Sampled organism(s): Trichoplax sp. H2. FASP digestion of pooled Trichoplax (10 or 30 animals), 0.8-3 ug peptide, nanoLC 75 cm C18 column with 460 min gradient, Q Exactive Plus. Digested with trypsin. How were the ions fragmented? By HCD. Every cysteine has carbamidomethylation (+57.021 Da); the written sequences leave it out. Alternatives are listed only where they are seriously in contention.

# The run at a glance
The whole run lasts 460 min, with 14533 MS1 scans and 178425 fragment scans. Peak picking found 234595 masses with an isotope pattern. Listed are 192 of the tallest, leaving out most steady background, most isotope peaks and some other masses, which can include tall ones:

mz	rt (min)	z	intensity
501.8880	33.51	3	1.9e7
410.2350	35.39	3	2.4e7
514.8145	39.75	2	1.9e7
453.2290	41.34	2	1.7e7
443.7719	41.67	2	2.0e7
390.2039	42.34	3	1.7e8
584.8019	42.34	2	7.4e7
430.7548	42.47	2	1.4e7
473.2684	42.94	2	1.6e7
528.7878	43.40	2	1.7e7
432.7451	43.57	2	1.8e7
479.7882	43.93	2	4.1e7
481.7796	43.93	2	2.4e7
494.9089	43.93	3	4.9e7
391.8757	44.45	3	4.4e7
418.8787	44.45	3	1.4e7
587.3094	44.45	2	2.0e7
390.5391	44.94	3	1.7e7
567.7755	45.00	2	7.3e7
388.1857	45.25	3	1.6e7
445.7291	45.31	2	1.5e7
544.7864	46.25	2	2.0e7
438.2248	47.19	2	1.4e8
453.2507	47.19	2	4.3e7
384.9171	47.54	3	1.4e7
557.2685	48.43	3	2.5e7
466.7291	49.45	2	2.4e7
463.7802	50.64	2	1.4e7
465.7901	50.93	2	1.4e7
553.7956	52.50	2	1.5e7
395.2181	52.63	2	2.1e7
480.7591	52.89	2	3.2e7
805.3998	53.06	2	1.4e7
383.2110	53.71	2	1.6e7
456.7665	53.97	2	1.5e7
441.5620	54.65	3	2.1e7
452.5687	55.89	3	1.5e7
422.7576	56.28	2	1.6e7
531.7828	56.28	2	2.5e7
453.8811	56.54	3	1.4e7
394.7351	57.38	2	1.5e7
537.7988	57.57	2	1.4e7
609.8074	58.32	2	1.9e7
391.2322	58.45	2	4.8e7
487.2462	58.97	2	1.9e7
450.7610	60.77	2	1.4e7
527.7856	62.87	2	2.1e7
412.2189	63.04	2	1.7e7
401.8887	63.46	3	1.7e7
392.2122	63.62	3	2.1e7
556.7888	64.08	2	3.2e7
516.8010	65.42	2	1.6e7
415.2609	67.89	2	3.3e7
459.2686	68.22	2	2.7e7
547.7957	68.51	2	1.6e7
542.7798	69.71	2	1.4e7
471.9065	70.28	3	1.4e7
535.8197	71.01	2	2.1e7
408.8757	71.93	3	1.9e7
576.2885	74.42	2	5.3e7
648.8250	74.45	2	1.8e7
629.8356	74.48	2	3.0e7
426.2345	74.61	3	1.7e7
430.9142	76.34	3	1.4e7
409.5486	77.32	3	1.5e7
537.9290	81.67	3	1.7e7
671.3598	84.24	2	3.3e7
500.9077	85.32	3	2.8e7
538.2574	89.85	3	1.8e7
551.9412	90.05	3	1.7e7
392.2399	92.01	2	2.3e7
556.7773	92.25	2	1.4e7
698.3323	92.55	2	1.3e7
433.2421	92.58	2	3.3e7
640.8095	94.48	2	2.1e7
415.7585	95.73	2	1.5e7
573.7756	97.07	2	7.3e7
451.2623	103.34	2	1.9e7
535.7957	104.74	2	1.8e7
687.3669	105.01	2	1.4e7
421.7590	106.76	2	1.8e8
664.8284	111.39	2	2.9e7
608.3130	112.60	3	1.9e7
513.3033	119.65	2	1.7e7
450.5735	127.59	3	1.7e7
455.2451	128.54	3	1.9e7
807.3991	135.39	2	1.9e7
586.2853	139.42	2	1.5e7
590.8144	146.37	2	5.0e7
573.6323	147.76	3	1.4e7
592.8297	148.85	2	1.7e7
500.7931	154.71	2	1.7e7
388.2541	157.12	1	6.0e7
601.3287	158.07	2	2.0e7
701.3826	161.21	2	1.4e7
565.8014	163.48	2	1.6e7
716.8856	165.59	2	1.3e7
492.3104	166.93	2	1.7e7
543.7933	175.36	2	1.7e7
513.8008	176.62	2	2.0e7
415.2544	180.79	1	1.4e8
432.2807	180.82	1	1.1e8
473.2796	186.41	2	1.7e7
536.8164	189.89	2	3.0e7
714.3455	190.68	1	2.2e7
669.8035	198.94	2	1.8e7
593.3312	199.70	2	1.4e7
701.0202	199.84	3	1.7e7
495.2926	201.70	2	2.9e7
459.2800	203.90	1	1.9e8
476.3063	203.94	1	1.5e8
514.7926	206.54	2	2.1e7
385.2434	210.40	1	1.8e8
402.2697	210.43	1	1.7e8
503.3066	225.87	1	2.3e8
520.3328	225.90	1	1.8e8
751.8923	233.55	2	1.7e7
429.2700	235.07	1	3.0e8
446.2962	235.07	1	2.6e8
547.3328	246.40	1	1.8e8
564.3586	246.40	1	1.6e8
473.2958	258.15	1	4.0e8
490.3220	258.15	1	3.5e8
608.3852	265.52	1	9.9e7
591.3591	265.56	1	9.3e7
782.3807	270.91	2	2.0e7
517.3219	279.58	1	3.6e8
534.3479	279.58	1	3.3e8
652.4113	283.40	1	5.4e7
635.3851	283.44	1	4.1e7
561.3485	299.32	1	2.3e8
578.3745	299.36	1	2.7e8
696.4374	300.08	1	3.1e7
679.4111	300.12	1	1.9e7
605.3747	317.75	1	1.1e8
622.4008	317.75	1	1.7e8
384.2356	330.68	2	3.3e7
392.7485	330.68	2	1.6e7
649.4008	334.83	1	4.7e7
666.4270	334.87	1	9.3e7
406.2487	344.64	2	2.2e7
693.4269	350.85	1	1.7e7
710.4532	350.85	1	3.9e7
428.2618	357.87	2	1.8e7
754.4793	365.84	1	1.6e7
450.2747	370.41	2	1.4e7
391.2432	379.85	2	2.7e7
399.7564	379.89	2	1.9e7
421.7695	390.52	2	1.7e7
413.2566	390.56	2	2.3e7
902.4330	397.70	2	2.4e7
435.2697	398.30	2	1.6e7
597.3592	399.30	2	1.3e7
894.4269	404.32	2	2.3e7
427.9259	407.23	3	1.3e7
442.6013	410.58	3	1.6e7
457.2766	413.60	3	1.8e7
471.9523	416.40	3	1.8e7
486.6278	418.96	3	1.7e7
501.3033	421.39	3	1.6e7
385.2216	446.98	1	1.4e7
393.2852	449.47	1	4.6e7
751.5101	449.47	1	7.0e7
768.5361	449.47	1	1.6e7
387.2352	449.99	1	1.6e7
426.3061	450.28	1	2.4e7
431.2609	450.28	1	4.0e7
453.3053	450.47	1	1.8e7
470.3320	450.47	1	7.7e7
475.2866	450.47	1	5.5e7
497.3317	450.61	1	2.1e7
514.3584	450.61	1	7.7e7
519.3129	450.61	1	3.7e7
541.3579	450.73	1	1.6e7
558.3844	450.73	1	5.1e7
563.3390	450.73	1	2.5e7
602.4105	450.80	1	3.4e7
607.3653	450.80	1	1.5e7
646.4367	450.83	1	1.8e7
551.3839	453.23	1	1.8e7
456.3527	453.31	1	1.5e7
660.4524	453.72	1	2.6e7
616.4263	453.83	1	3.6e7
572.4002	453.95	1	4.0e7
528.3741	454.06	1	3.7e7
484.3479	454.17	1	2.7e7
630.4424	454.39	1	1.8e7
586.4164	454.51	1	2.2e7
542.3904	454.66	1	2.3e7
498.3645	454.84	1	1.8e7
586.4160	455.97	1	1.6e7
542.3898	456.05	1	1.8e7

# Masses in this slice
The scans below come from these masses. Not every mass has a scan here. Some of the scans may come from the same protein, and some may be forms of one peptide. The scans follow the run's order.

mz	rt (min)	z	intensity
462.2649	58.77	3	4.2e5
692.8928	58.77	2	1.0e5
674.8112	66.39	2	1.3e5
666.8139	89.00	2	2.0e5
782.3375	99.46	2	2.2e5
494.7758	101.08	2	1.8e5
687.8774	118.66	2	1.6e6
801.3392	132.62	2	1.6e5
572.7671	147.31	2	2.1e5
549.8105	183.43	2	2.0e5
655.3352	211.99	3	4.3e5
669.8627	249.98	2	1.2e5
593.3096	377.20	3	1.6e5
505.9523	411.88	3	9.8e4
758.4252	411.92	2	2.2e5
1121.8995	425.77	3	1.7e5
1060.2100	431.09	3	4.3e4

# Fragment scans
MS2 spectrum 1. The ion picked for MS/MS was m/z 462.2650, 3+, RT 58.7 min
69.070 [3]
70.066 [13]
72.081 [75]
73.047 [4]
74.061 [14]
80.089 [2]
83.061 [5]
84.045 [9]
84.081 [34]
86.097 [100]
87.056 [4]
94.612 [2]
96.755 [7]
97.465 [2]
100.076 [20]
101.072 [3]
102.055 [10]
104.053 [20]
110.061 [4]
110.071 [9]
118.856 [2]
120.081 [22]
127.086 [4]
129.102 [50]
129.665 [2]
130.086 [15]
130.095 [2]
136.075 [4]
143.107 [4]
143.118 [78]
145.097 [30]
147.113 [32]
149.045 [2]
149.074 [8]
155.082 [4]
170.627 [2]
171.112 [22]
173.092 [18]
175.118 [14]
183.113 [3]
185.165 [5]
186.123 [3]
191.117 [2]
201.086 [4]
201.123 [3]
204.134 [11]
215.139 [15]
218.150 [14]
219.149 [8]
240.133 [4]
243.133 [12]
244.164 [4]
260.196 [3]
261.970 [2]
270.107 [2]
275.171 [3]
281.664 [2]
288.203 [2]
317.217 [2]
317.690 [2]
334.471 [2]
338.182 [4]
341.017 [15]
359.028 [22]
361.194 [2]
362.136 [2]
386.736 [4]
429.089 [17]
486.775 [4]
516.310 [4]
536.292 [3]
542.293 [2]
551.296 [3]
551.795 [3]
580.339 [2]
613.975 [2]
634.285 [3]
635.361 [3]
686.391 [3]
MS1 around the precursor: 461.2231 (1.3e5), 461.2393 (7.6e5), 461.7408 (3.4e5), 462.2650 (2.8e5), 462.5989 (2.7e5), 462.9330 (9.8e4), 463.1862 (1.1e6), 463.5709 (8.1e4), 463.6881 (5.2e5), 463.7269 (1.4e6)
Sequence: AVIEAEKQAQVAK [very high]
Source protein: Band 7 domain-containing protein (TRIADDRAFT_38143, B3S634, Trichoplax adhaerens)
Fragment matches: [(147.113, "y1"), (74.061, "y1^2+"), (218.150, "y2"), (317.217, "y3"), (516.310, "y5"), (386.736, "y7^2+"), (486.775, "y9^2+"), (551.296, "y10^2+"), (171.112, "b2"), (129.102, "y1-H2O"), (130.086, "y1-NH3"), (201.123, "y2-NH3"), (542.293, "y10-H2O^2+"), (143.118, "a2"), (173.092, "int(EA-CO)"), (201.086, "int(EA)"), (215.139, "int(IE-CO)"), (243.133, "int(IE)"), (72.081, "immonium V"), (84.045, "immonium E-H2O"), (84.081, "immonium K-NH3"), (86.097, "immonium L/I"), (101.072, "immonium Q"), (102.055, "immonium E"), (551.795, "y10^2+ iso1")]

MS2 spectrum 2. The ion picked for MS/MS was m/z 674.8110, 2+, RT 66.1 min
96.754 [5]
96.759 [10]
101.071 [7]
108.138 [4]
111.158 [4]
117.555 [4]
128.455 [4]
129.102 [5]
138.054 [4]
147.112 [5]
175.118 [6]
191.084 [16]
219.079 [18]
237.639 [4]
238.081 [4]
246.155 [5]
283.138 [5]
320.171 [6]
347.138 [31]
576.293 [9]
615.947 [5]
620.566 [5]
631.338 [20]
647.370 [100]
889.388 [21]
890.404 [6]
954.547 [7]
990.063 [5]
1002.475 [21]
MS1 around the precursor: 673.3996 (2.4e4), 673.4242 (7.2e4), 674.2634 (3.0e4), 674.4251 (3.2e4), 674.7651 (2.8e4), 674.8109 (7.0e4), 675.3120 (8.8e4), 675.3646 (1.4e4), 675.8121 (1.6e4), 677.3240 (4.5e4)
Sequence: M[Oxidation]AQIEDEGNVAR [high]
Source protein: Band 7 domain-containing protein (TRIADDRAFT_38143, B3S634, Trichoplax adhaerens)
Fragment matches: [(175.118, "y1"), (246.155, "y2"), (889.388, "y8"), (1002.475, "y9"), (219.079, "b2"), (347.138, "b3"), (283.138, "b3-CH4SO"), (191.084, "a2"), (101.071, "immonium Q")]

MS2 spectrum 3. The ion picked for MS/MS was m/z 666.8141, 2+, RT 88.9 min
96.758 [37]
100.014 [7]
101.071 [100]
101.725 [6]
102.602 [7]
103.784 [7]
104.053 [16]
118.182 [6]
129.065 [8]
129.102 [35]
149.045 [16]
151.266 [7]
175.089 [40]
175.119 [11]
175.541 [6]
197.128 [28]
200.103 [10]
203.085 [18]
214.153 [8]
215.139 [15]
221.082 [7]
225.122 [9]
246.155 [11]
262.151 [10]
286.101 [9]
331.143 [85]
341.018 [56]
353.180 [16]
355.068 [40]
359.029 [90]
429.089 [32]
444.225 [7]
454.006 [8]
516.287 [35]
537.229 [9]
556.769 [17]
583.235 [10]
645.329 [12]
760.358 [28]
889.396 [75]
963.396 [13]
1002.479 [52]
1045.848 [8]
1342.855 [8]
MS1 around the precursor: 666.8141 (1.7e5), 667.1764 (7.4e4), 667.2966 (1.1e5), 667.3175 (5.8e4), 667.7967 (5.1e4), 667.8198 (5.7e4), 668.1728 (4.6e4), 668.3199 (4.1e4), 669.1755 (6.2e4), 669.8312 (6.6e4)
Against scan 2, this peptide measures about 15.99 Da lighter. Recurring here: that scan's y1, y2, y8 and y9. Shifted by that mass: that scan's b2 to 203.085, b3 to 331.143.
Sequence: MAQIEDEGNVAR [very high]
Source protein: Band 7 domain-containing protein (TRIADDRAFT_38143, B3S634, Trichoplax adhaerens)
Fragment matches: [(175.119, "y1"), (246.155, "y2"), (516.287, "y5"), (645.329, "y6"), (760.358, "y7"), (889.396, "y8"), (1002.479, "y9"), (203.085, "b2"), (331.143, "b3"), (444.225, "b4"), (556.769, "y10-H2O^2+"), (175.089, "a2"), (101.071, "immonium Q"), (104.053, "immonium M")]

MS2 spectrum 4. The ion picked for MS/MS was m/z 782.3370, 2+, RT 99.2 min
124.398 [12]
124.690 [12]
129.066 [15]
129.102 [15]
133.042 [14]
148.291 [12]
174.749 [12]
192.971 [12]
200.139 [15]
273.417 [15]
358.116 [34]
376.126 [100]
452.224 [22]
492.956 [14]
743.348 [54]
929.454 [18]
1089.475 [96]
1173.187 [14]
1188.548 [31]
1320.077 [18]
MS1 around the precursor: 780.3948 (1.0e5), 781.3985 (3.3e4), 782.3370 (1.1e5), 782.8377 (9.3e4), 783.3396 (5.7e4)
Sequence: not identified

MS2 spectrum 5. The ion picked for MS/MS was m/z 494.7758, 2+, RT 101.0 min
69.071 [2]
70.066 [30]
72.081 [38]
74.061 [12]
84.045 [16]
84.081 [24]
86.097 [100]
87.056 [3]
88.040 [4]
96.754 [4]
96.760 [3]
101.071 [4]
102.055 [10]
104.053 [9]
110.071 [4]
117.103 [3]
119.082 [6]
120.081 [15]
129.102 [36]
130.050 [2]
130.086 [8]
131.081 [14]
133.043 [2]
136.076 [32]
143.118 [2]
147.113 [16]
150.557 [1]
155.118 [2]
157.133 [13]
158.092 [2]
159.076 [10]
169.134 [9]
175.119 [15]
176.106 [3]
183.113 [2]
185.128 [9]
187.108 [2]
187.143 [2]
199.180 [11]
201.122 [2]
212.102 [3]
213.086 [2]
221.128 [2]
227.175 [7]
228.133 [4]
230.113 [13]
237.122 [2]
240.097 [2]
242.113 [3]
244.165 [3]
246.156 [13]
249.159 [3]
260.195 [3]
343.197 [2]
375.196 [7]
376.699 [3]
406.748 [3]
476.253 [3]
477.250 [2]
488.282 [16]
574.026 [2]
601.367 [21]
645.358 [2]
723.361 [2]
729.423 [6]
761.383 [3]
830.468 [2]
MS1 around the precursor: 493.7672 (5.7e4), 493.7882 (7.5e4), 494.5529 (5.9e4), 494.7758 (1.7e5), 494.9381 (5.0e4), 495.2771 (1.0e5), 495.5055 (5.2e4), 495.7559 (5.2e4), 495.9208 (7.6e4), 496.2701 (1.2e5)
Sequence: SATQLLEAR [very high]
Source protein: 6-phosphofructokinase (TRIADDRAFT_28803, B3S470, Trichoplax adhaerens)
Fragment matches: [(175.119, "y1"), (246.156, "y2"), (375.196, "y3"), (488.282, "y4"), (601.367, "y5"), (729.423, "y6"), (830.468, "y7"), (159.076, "b2"), (158.092, "y1-NH3"), (242.113, "b3-H2O"), (131.081, "a2"), (343.197, "int(TQL)"), (74.061, "immonium T"), (84.045, "immonium E-H2O"), (86.097, "immonium L/I"), (101.071, "immonium Q"), (102.055, "immonium E")]

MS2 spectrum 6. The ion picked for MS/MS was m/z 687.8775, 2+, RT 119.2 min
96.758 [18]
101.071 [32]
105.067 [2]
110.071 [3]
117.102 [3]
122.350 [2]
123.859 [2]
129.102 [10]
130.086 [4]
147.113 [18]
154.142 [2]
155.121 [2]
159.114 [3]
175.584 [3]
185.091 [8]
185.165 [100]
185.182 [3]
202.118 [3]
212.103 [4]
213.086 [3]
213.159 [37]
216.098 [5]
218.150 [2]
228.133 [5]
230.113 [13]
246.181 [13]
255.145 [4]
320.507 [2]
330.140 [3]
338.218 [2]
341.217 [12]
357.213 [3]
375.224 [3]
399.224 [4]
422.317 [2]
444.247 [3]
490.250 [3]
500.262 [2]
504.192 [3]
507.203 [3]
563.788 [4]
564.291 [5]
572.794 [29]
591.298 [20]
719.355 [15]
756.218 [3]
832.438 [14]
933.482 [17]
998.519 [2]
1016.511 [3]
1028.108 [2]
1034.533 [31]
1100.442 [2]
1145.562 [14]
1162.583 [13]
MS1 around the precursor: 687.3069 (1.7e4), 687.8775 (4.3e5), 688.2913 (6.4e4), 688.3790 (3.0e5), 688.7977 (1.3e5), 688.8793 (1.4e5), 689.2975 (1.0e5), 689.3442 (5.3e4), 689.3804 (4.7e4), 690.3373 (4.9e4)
Sequence: LVQTTLQTDEVK [very high]
Source protein: Band 7 domain-containing protein (TRIADDRAFT_38143, B3S634, Trichoplax adhaerens)
Fragment matches: [(147.113, "y1"), (246.181, "y2"), (375.224, "y3"), (490.250, "y4"), (591.298, "y5"), (719.355, "y6"), (832.438, "y7"), (933.482, "y8"), (1034.533, "y9"), (1162.583, "y10"), (213.159, "b2"), (341.217, "b3"), (129.102, "y1-H2O"), (130.086, "y1-NH3"), (357.213, "y3-H2O"), (1145.562, "y10-NH3"), (572.794, "y10-H2O^2+"), (185.165, "a2"), (202.118, "int(QT-CO)"), (212.103, "int(QT-H2O)"), (228.133, "int(VQ)"), (230.113, "int(QT)"), (444.247, "int(QTTL)"), (101.071, "immonium Q")]

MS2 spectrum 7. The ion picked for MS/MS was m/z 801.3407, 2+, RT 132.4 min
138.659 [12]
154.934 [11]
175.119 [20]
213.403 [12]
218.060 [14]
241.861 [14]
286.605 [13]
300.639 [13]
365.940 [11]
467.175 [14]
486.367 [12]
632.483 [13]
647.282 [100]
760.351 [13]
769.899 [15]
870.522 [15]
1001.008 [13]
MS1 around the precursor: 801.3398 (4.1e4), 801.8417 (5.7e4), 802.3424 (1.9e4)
Sequence: GCNYYSPIPCDQK [high]
Source protein: 6-phosphofructokinase (TRIADDRAFT_28803, B3S470, Trichoplax adhaerens)
Fragment matches: [(647.282, "y5"), (760.351, "y6"), (218.060, "b2")]

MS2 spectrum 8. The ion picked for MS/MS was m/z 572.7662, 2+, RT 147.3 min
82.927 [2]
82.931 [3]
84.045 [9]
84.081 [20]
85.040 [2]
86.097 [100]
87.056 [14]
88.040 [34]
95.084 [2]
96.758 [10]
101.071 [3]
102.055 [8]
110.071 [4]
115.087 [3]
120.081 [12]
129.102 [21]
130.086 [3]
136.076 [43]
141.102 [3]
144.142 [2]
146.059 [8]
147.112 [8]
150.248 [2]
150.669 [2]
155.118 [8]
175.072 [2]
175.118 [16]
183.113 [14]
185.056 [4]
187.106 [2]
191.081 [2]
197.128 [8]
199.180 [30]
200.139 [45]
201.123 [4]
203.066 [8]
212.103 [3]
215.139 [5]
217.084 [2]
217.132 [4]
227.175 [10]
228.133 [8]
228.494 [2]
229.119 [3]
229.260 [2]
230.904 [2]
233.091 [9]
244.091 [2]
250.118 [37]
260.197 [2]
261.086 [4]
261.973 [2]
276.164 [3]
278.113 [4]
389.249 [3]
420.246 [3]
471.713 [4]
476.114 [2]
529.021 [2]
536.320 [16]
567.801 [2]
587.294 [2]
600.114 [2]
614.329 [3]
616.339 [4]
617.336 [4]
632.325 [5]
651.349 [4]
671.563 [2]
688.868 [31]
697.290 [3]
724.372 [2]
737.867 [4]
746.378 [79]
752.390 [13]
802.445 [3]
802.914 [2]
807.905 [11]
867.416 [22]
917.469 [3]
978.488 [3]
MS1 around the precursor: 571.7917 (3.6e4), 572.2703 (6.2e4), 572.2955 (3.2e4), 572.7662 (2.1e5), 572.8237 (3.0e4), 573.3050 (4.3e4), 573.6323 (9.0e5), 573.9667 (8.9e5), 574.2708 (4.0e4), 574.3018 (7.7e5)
Sequence: NYDTDFITR [very high]
Source protein: 6-phosphofructokinase (TRIADDRAFT_28803, B3S470, Trichoplax adhaerens)
Fragment matches: [(175.118, "y1"), (276.164, "y2"), (389.249, "y3"), (536.320, "y4"), (651.349, "y5"), (752.390, "y6"), (867.416, "y7"), (278.113, "b2"), (261.086, "b2-NH3"), (87.056, "a1"), (250.118, "a2"), (86.097, "immonium L/I"), (88.040, "immonium D"), (120.081, "immonium F"), (136.076, "immonium Y")]

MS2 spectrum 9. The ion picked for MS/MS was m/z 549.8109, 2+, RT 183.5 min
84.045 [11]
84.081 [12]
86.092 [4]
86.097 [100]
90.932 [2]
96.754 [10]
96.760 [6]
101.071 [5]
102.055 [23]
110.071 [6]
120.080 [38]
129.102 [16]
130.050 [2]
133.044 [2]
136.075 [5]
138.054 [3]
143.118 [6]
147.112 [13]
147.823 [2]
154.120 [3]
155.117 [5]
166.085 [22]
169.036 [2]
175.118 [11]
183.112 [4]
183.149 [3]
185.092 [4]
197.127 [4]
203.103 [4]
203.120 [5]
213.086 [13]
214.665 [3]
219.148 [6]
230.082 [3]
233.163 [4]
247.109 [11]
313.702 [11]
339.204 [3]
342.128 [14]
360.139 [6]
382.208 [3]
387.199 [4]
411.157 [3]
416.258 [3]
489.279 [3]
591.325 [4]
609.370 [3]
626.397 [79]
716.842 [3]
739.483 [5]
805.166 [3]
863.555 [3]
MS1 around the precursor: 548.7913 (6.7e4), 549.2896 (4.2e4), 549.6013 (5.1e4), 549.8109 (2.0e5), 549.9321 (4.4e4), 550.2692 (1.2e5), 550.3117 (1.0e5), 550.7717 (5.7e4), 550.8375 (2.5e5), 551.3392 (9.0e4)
Sequence: ETEIPLQLR [high]
Source protein: Cytochrome P450 (TRIADDRAFT_24634, B3RU59, Trichoplax adhaerens)
Fragment matches: [(175.118, "y1"), (416.258, "y3"), (626.397, "y5"), (313.702, "y5^2+"), (739.483, "y6"), (360.139, "b3"), (609.370, "y5-NH3"), (213.086, "b2-H2O"), (342.128, "b3-H2O"), (102.055, "a1"), (203.103, "a2"), (339.204, "int(PLQ)"), (84.045, "immonium E-H2O"), (86.097, "immonium L/I"), (101.071, "immonium Q")]

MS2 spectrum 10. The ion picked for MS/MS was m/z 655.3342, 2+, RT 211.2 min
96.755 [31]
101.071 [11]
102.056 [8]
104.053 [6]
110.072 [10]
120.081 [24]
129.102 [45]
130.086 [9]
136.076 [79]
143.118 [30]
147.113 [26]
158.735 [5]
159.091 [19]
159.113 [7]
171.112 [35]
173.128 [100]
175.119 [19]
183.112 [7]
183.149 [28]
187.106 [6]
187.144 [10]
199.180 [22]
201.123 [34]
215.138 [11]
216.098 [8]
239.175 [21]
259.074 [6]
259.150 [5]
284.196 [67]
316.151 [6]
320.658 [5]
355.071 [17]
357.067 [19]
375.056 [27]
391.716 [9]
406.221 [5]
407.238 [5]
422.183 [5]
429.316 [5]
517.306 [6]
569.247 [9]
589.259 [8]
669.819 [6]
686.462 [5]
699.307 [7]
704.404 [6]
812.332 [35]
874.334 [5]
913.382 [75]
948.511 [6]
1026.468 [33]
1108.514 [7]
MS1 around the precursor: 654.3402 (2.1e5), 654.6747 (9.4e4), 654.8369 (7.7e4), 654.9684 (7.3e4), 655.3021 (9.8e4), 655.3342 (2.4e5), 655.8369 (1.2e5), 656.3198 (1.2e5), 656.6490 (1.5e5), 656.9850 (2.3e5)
Sequence: GLLLTNEFCSR [very high]
Source protein: 6-phosphofructokinase (TRIADDRAFT_28803, B3S470, Trichoplax adhaerens)
Fragment matches: [(175.119, "y1"), (422.183, "y3"), (569.247, "y4"), (812.332, "y6"), (913.382, "y7"), (1026.468, "y8"), (171.112, "b2"), (284.196, "b3"), (143.118, "a2"), (102.056, "immonium E"), (120.081, "immonium F")]

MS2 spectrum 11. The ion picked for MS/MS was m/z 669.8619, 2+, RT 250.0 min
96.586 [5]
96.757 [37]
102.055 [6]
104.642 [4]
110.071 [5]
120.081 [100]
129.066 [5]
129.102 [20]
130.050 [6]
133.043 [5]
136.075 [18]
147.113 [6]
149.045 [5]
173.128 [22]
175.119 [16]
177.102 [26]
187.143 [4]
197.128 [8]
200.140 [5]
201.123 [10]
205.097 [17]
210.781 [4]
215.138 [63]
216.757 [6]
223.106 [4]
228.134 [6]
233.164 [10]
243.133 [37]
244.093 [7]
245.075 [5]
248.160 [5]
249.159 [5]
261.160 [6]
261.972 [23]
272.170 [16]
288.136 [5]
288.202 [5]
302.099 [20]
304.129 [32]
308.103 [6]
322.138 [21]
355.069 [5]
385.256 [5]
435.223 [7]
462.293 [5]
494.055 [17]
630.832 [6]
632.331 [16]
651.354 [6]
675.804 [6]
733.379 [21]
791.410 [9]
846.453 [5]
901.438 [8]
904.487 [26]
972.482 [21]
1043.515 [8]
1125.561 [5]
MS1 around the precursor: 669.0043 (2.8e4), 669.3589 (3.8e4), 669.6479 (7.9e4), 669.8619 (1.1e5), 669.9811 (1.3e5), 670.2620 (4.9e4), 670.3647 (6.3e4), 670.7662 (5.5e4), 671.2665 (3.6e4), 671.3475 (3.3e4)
Sequence: SSFLIVDDITTK [very high]
Source protein: Cytochrome P450 (TRIADDRAFT_24634, B3RU59, Trichoplax adhaerens)
Fragment matches: [(147.113, "y1"), (248.160, "y2"), (462.293, "y4"), (791.410, "y7"), (904.487, "y8"), (322.138, "b3"), (435.223, "b4"), (129.102, "y1-H2O"), (304.129, "b3-H2O"), (120.081, "immonium F")]

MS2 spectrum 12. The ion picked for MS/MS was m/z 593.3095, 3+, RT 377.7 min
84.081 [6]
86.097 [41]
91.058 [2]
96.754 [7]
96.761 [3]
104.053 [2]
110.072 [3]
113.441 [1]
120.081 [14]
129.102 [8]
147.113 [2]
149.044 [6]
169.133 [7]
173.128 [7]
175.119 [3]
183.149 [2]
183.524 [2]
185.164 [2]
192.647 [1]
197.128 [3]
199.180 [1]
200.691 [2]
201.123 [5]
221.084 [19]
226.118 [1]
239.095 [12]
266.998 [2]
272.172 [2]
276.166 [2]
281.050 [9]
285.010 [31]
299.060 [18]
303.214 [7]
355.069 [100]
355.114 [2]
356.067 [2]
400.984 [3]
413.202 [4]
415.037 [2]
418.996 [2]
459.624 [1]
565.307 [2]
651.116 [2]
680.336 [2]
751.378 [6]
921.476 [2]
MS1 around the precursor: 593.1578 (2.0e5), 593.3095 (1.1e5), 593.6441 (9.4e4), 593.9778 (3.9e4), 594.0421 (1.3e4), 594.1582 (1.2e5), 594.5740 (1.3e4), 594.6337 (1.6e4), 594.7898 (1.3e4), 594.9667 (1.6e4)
Sequence: ISPVTDLMAVADFDKR [high]
Source protein: 6-phosphofructokinase (TRIADDRAFT_28803, B3S470, Trichoplax adhaerens)
Fragment matches: [(175.119, "y1"), (303.214, "y2"), (565.307, "y4"), (680.336, "y5"), (751.378, "y6"), (921.476, "y8"), (201.123, "b2"), (173.128, "a2"), (413.202, "int(PVTD)"), (84.081, "immonium K-NH3"), (86.097, "immonium L/I"), (104.053, "immonium M"), (120.081, "immonium F")]

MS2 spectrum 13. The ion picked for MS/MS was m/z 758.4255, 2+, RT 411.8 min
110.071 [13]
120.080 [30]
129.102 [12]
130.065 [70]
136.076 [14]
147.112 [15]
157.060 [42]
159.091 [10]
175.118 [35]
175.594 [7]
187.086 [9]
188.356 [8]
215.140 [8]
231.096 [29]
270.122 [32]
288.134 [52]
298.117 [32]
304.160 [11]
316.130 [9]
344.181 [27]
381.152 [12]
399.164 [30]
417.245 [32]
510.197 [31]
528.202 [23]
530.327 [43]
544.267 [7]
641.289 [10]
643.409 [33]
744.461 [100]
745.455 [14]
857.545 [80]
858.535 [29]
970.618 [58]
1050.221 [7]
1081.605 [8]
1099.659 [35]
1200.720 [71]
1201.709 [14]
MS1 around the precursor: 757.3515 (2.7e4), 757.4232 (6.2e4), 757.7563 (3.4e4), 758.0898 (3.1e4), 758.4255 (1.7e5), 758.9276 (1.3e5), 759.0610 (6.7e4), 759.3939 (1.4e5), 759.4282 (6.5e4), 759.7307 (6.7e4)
Sequence: EWTELLTILIER [very high]
Source protein: 6-phosphofructokinase (TRIADDRAFT_28803, B3S470, Trichoplax adhaerens)
Fragment matches: [(175.118, "y1"), (304.160, "y2"), (417.245, "y3"), (530.327, "y4"), (643.409, "y5"), (744.461, "y6"), (857.545, "y7"), (970.618, "y8"), (1099.659, "y9"), (1200.720, "y10"), (316.130, "b2"), (298.117, "b2-H2O"), (399.164, "b3-H2O"), (528.202, "b4-H2O"), (641.289, "b5-H2O"), (1081.605, "b9-H2O"), (288.134, "a2"), (215.140, "int(LT)"), (231.096, "int(TE)"), (344.181, "int(TEL)"), (159.091, "immonium W")]

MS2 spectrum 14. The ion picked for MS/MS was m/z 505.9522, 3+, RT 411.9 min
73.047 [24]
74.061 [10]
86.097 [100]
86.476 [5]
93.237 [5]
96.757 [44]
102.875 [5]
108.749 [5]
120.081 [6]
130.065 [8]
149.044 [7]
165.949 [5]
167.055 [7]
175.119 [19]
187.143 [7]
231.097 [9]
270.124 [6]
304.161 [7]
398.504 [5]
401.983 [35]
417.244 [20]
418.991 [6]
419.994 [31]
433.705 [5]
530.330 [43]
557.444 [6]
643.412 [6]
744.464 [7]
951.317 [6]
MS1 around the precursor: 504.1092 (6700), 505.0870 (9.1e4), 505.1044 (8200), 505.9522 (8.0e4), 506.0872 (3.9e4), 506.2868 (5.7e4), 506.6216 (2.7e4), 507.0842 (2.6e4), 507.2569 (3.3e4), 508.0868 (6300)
The same neutral mass as scan 13, in a different charge state and at about the same time. Recurring here: scan 13's y1, y2, y3, y4, y5 and y6.
Sequence: EWTELLTILIER [very high]
Source protein: 6-phosphofructokinase (TRIADDRAFT_28803, B3S470, Trichoplax adhaerens)
Fragment matches: [(175.119, "y1"), (304.161, "y2"), (417.244, "y3"), (530.330, "y4"), (643.412, "y5"), (744.464, "y6"), (231.097, "int(TE)"), (74.061, "immonium T"), (86.097, "immonium L/I")]

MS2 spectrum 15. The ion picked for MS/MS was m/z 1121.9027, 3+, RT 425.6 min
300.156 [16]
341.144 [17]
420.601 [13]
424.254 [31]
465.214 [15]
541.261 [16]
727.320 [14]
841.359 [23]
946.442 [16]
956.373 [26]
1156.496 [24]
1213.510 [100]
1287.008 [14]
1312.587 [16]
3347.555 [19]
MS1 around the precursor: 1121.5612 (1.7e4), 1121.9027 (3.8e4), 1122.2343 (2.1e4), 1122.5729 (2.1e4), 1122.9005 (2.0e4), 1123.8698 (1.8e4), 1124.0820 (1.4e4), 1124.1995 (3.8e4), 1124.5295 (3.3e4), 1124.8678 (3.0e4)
Sequence: GEIPENSLIEYPVLNIVGLVGSIDNDFCGTK selected as M+1 [high]
Source protein: 6-phosphofructokinase (TRIADDRAFT_28803, B3S470, Trichoplax adhaerens)
Fragment matches: [(465.214, "y4"), (841.359, "y7"), (956.373, "y8"), (1156.496, "y10"), (1213.510, "y11"), (1312.587, "y12"), (300.156, "b3"), (727.320, "b7"), (341.144, "int(PEN)"), (424.254, "int(PVLN)"), (541.261, "int(PENSL)")]

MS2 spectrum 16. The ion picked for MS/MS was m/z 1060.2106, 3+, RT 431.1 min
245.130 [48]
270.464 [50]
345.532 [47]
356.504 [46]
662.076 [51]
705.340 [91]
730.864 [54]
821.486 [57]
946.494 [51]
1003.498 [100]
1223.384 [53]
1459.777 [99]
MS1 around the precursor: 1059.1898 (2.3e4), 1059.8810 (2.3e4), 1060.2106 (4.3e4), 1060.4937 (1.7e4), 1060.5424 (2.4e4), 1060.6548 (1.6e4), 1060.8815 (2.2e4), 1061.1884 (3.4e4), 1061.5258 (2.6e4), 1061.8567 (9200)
Sequence: MGAEAVLSLLESTVDTTPFVIGLQGNDMIR selected as M+1 [low]
Source protein: 6-phosphofructokinase (TRIADDRAFT_28803, B3S470, Trichoplax adhaerens), if the peptide is right
Fragment matches: [(705.340, "y6"), (946.494, "y8"), (1003.498, "y9"), (1459.777, "y13"), (245.130, "int(PF)")]

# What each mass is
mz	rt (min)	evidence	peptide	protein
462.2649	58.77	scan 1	AVIEAEKQAQVAK	Band 7 domain-containing protein (B3S634)
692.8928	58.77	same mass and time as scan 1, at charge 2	AVIEAEKQAQVAK	Band 7 domain-containing protein (B3S634)
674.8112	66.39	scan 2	M[Oxidation]AQIEDEGNVAR	Band 7 domain-containing protein (B3S634)
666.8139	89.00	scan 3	MAQIEDEGNVAR	Band 7 domain-containing protein (B3S634)
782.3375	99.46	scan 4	no label	-
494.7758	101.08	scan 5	SATQLLEAR	6-phosphofructokinase (B3S470)
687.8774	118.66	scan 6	LVQTTLQTDEVK	Band 7 domain-containing protein (B3S634)
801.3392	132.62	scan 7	GCNYYSPIPCDQK	6-phosphofructokinase (B3S470)
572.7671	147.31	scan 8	NYDTDFITR	6-phosphofructokinase (B3S470)
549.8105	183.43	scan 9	ETEIPLQLR	Cytochrome P450 (B3RU59)
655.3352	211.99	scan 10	GLLLTNEFCSR	6-phosphofructokinase (B3S470)
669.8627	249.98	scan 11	SSFLIVDDITTK	Cytochrome P450 (B3RU59)
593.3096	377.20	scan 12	ISPVTDLMAVADFDKR	6-phosphofructokinase (B3S470)
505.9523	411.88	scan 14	EWTELLTILIER	6-phosphofructokinase (B3S470)
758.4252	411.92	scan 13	EWTELLTILIER	6-phosphofructokinase (B3S470)
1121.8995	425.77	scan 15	GEIPENSLIEYPVLNIVGLVGSIDNDFCGTK selected as M+1	6-phosphofructokinase (B3S470)
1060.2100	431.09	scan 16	MGAEAVLSLLESTVDTTPFVIGLQGNDMIR selected as M+1 (uncertain)	6-phosphofructokinase (B3S470), if the peptide is right

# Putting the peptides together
- Scans 1, 2, 3 and 6: 3 peptides of Band 7 domain-containing protein (TRIADDRAFT_38143, B3S634, Trichoplax adhaerens). These scans cover residues 60-71, 213-225 and 241-252 of its 323 residues.
- Scans 5, 7, 8, 10, 12, 13, 14 and 15: 7 peptides of 6-phosphofructokinase (TRIADDRAFT_28803, B3S470, Trichoplax adhaerens). These scans cover residues 140-182, 394-406, 512-520, 633-652 and 731-746 of its 782 residues. Scan 16 may belong here too.
- Scans 9 and 11: 2 peptides of Cytochrome P450 (TRIADDRAFT_24634, B3RU59, Trichoplax adhaerens). These scans cover residues 126-137 and 439-447 of its 466 residues.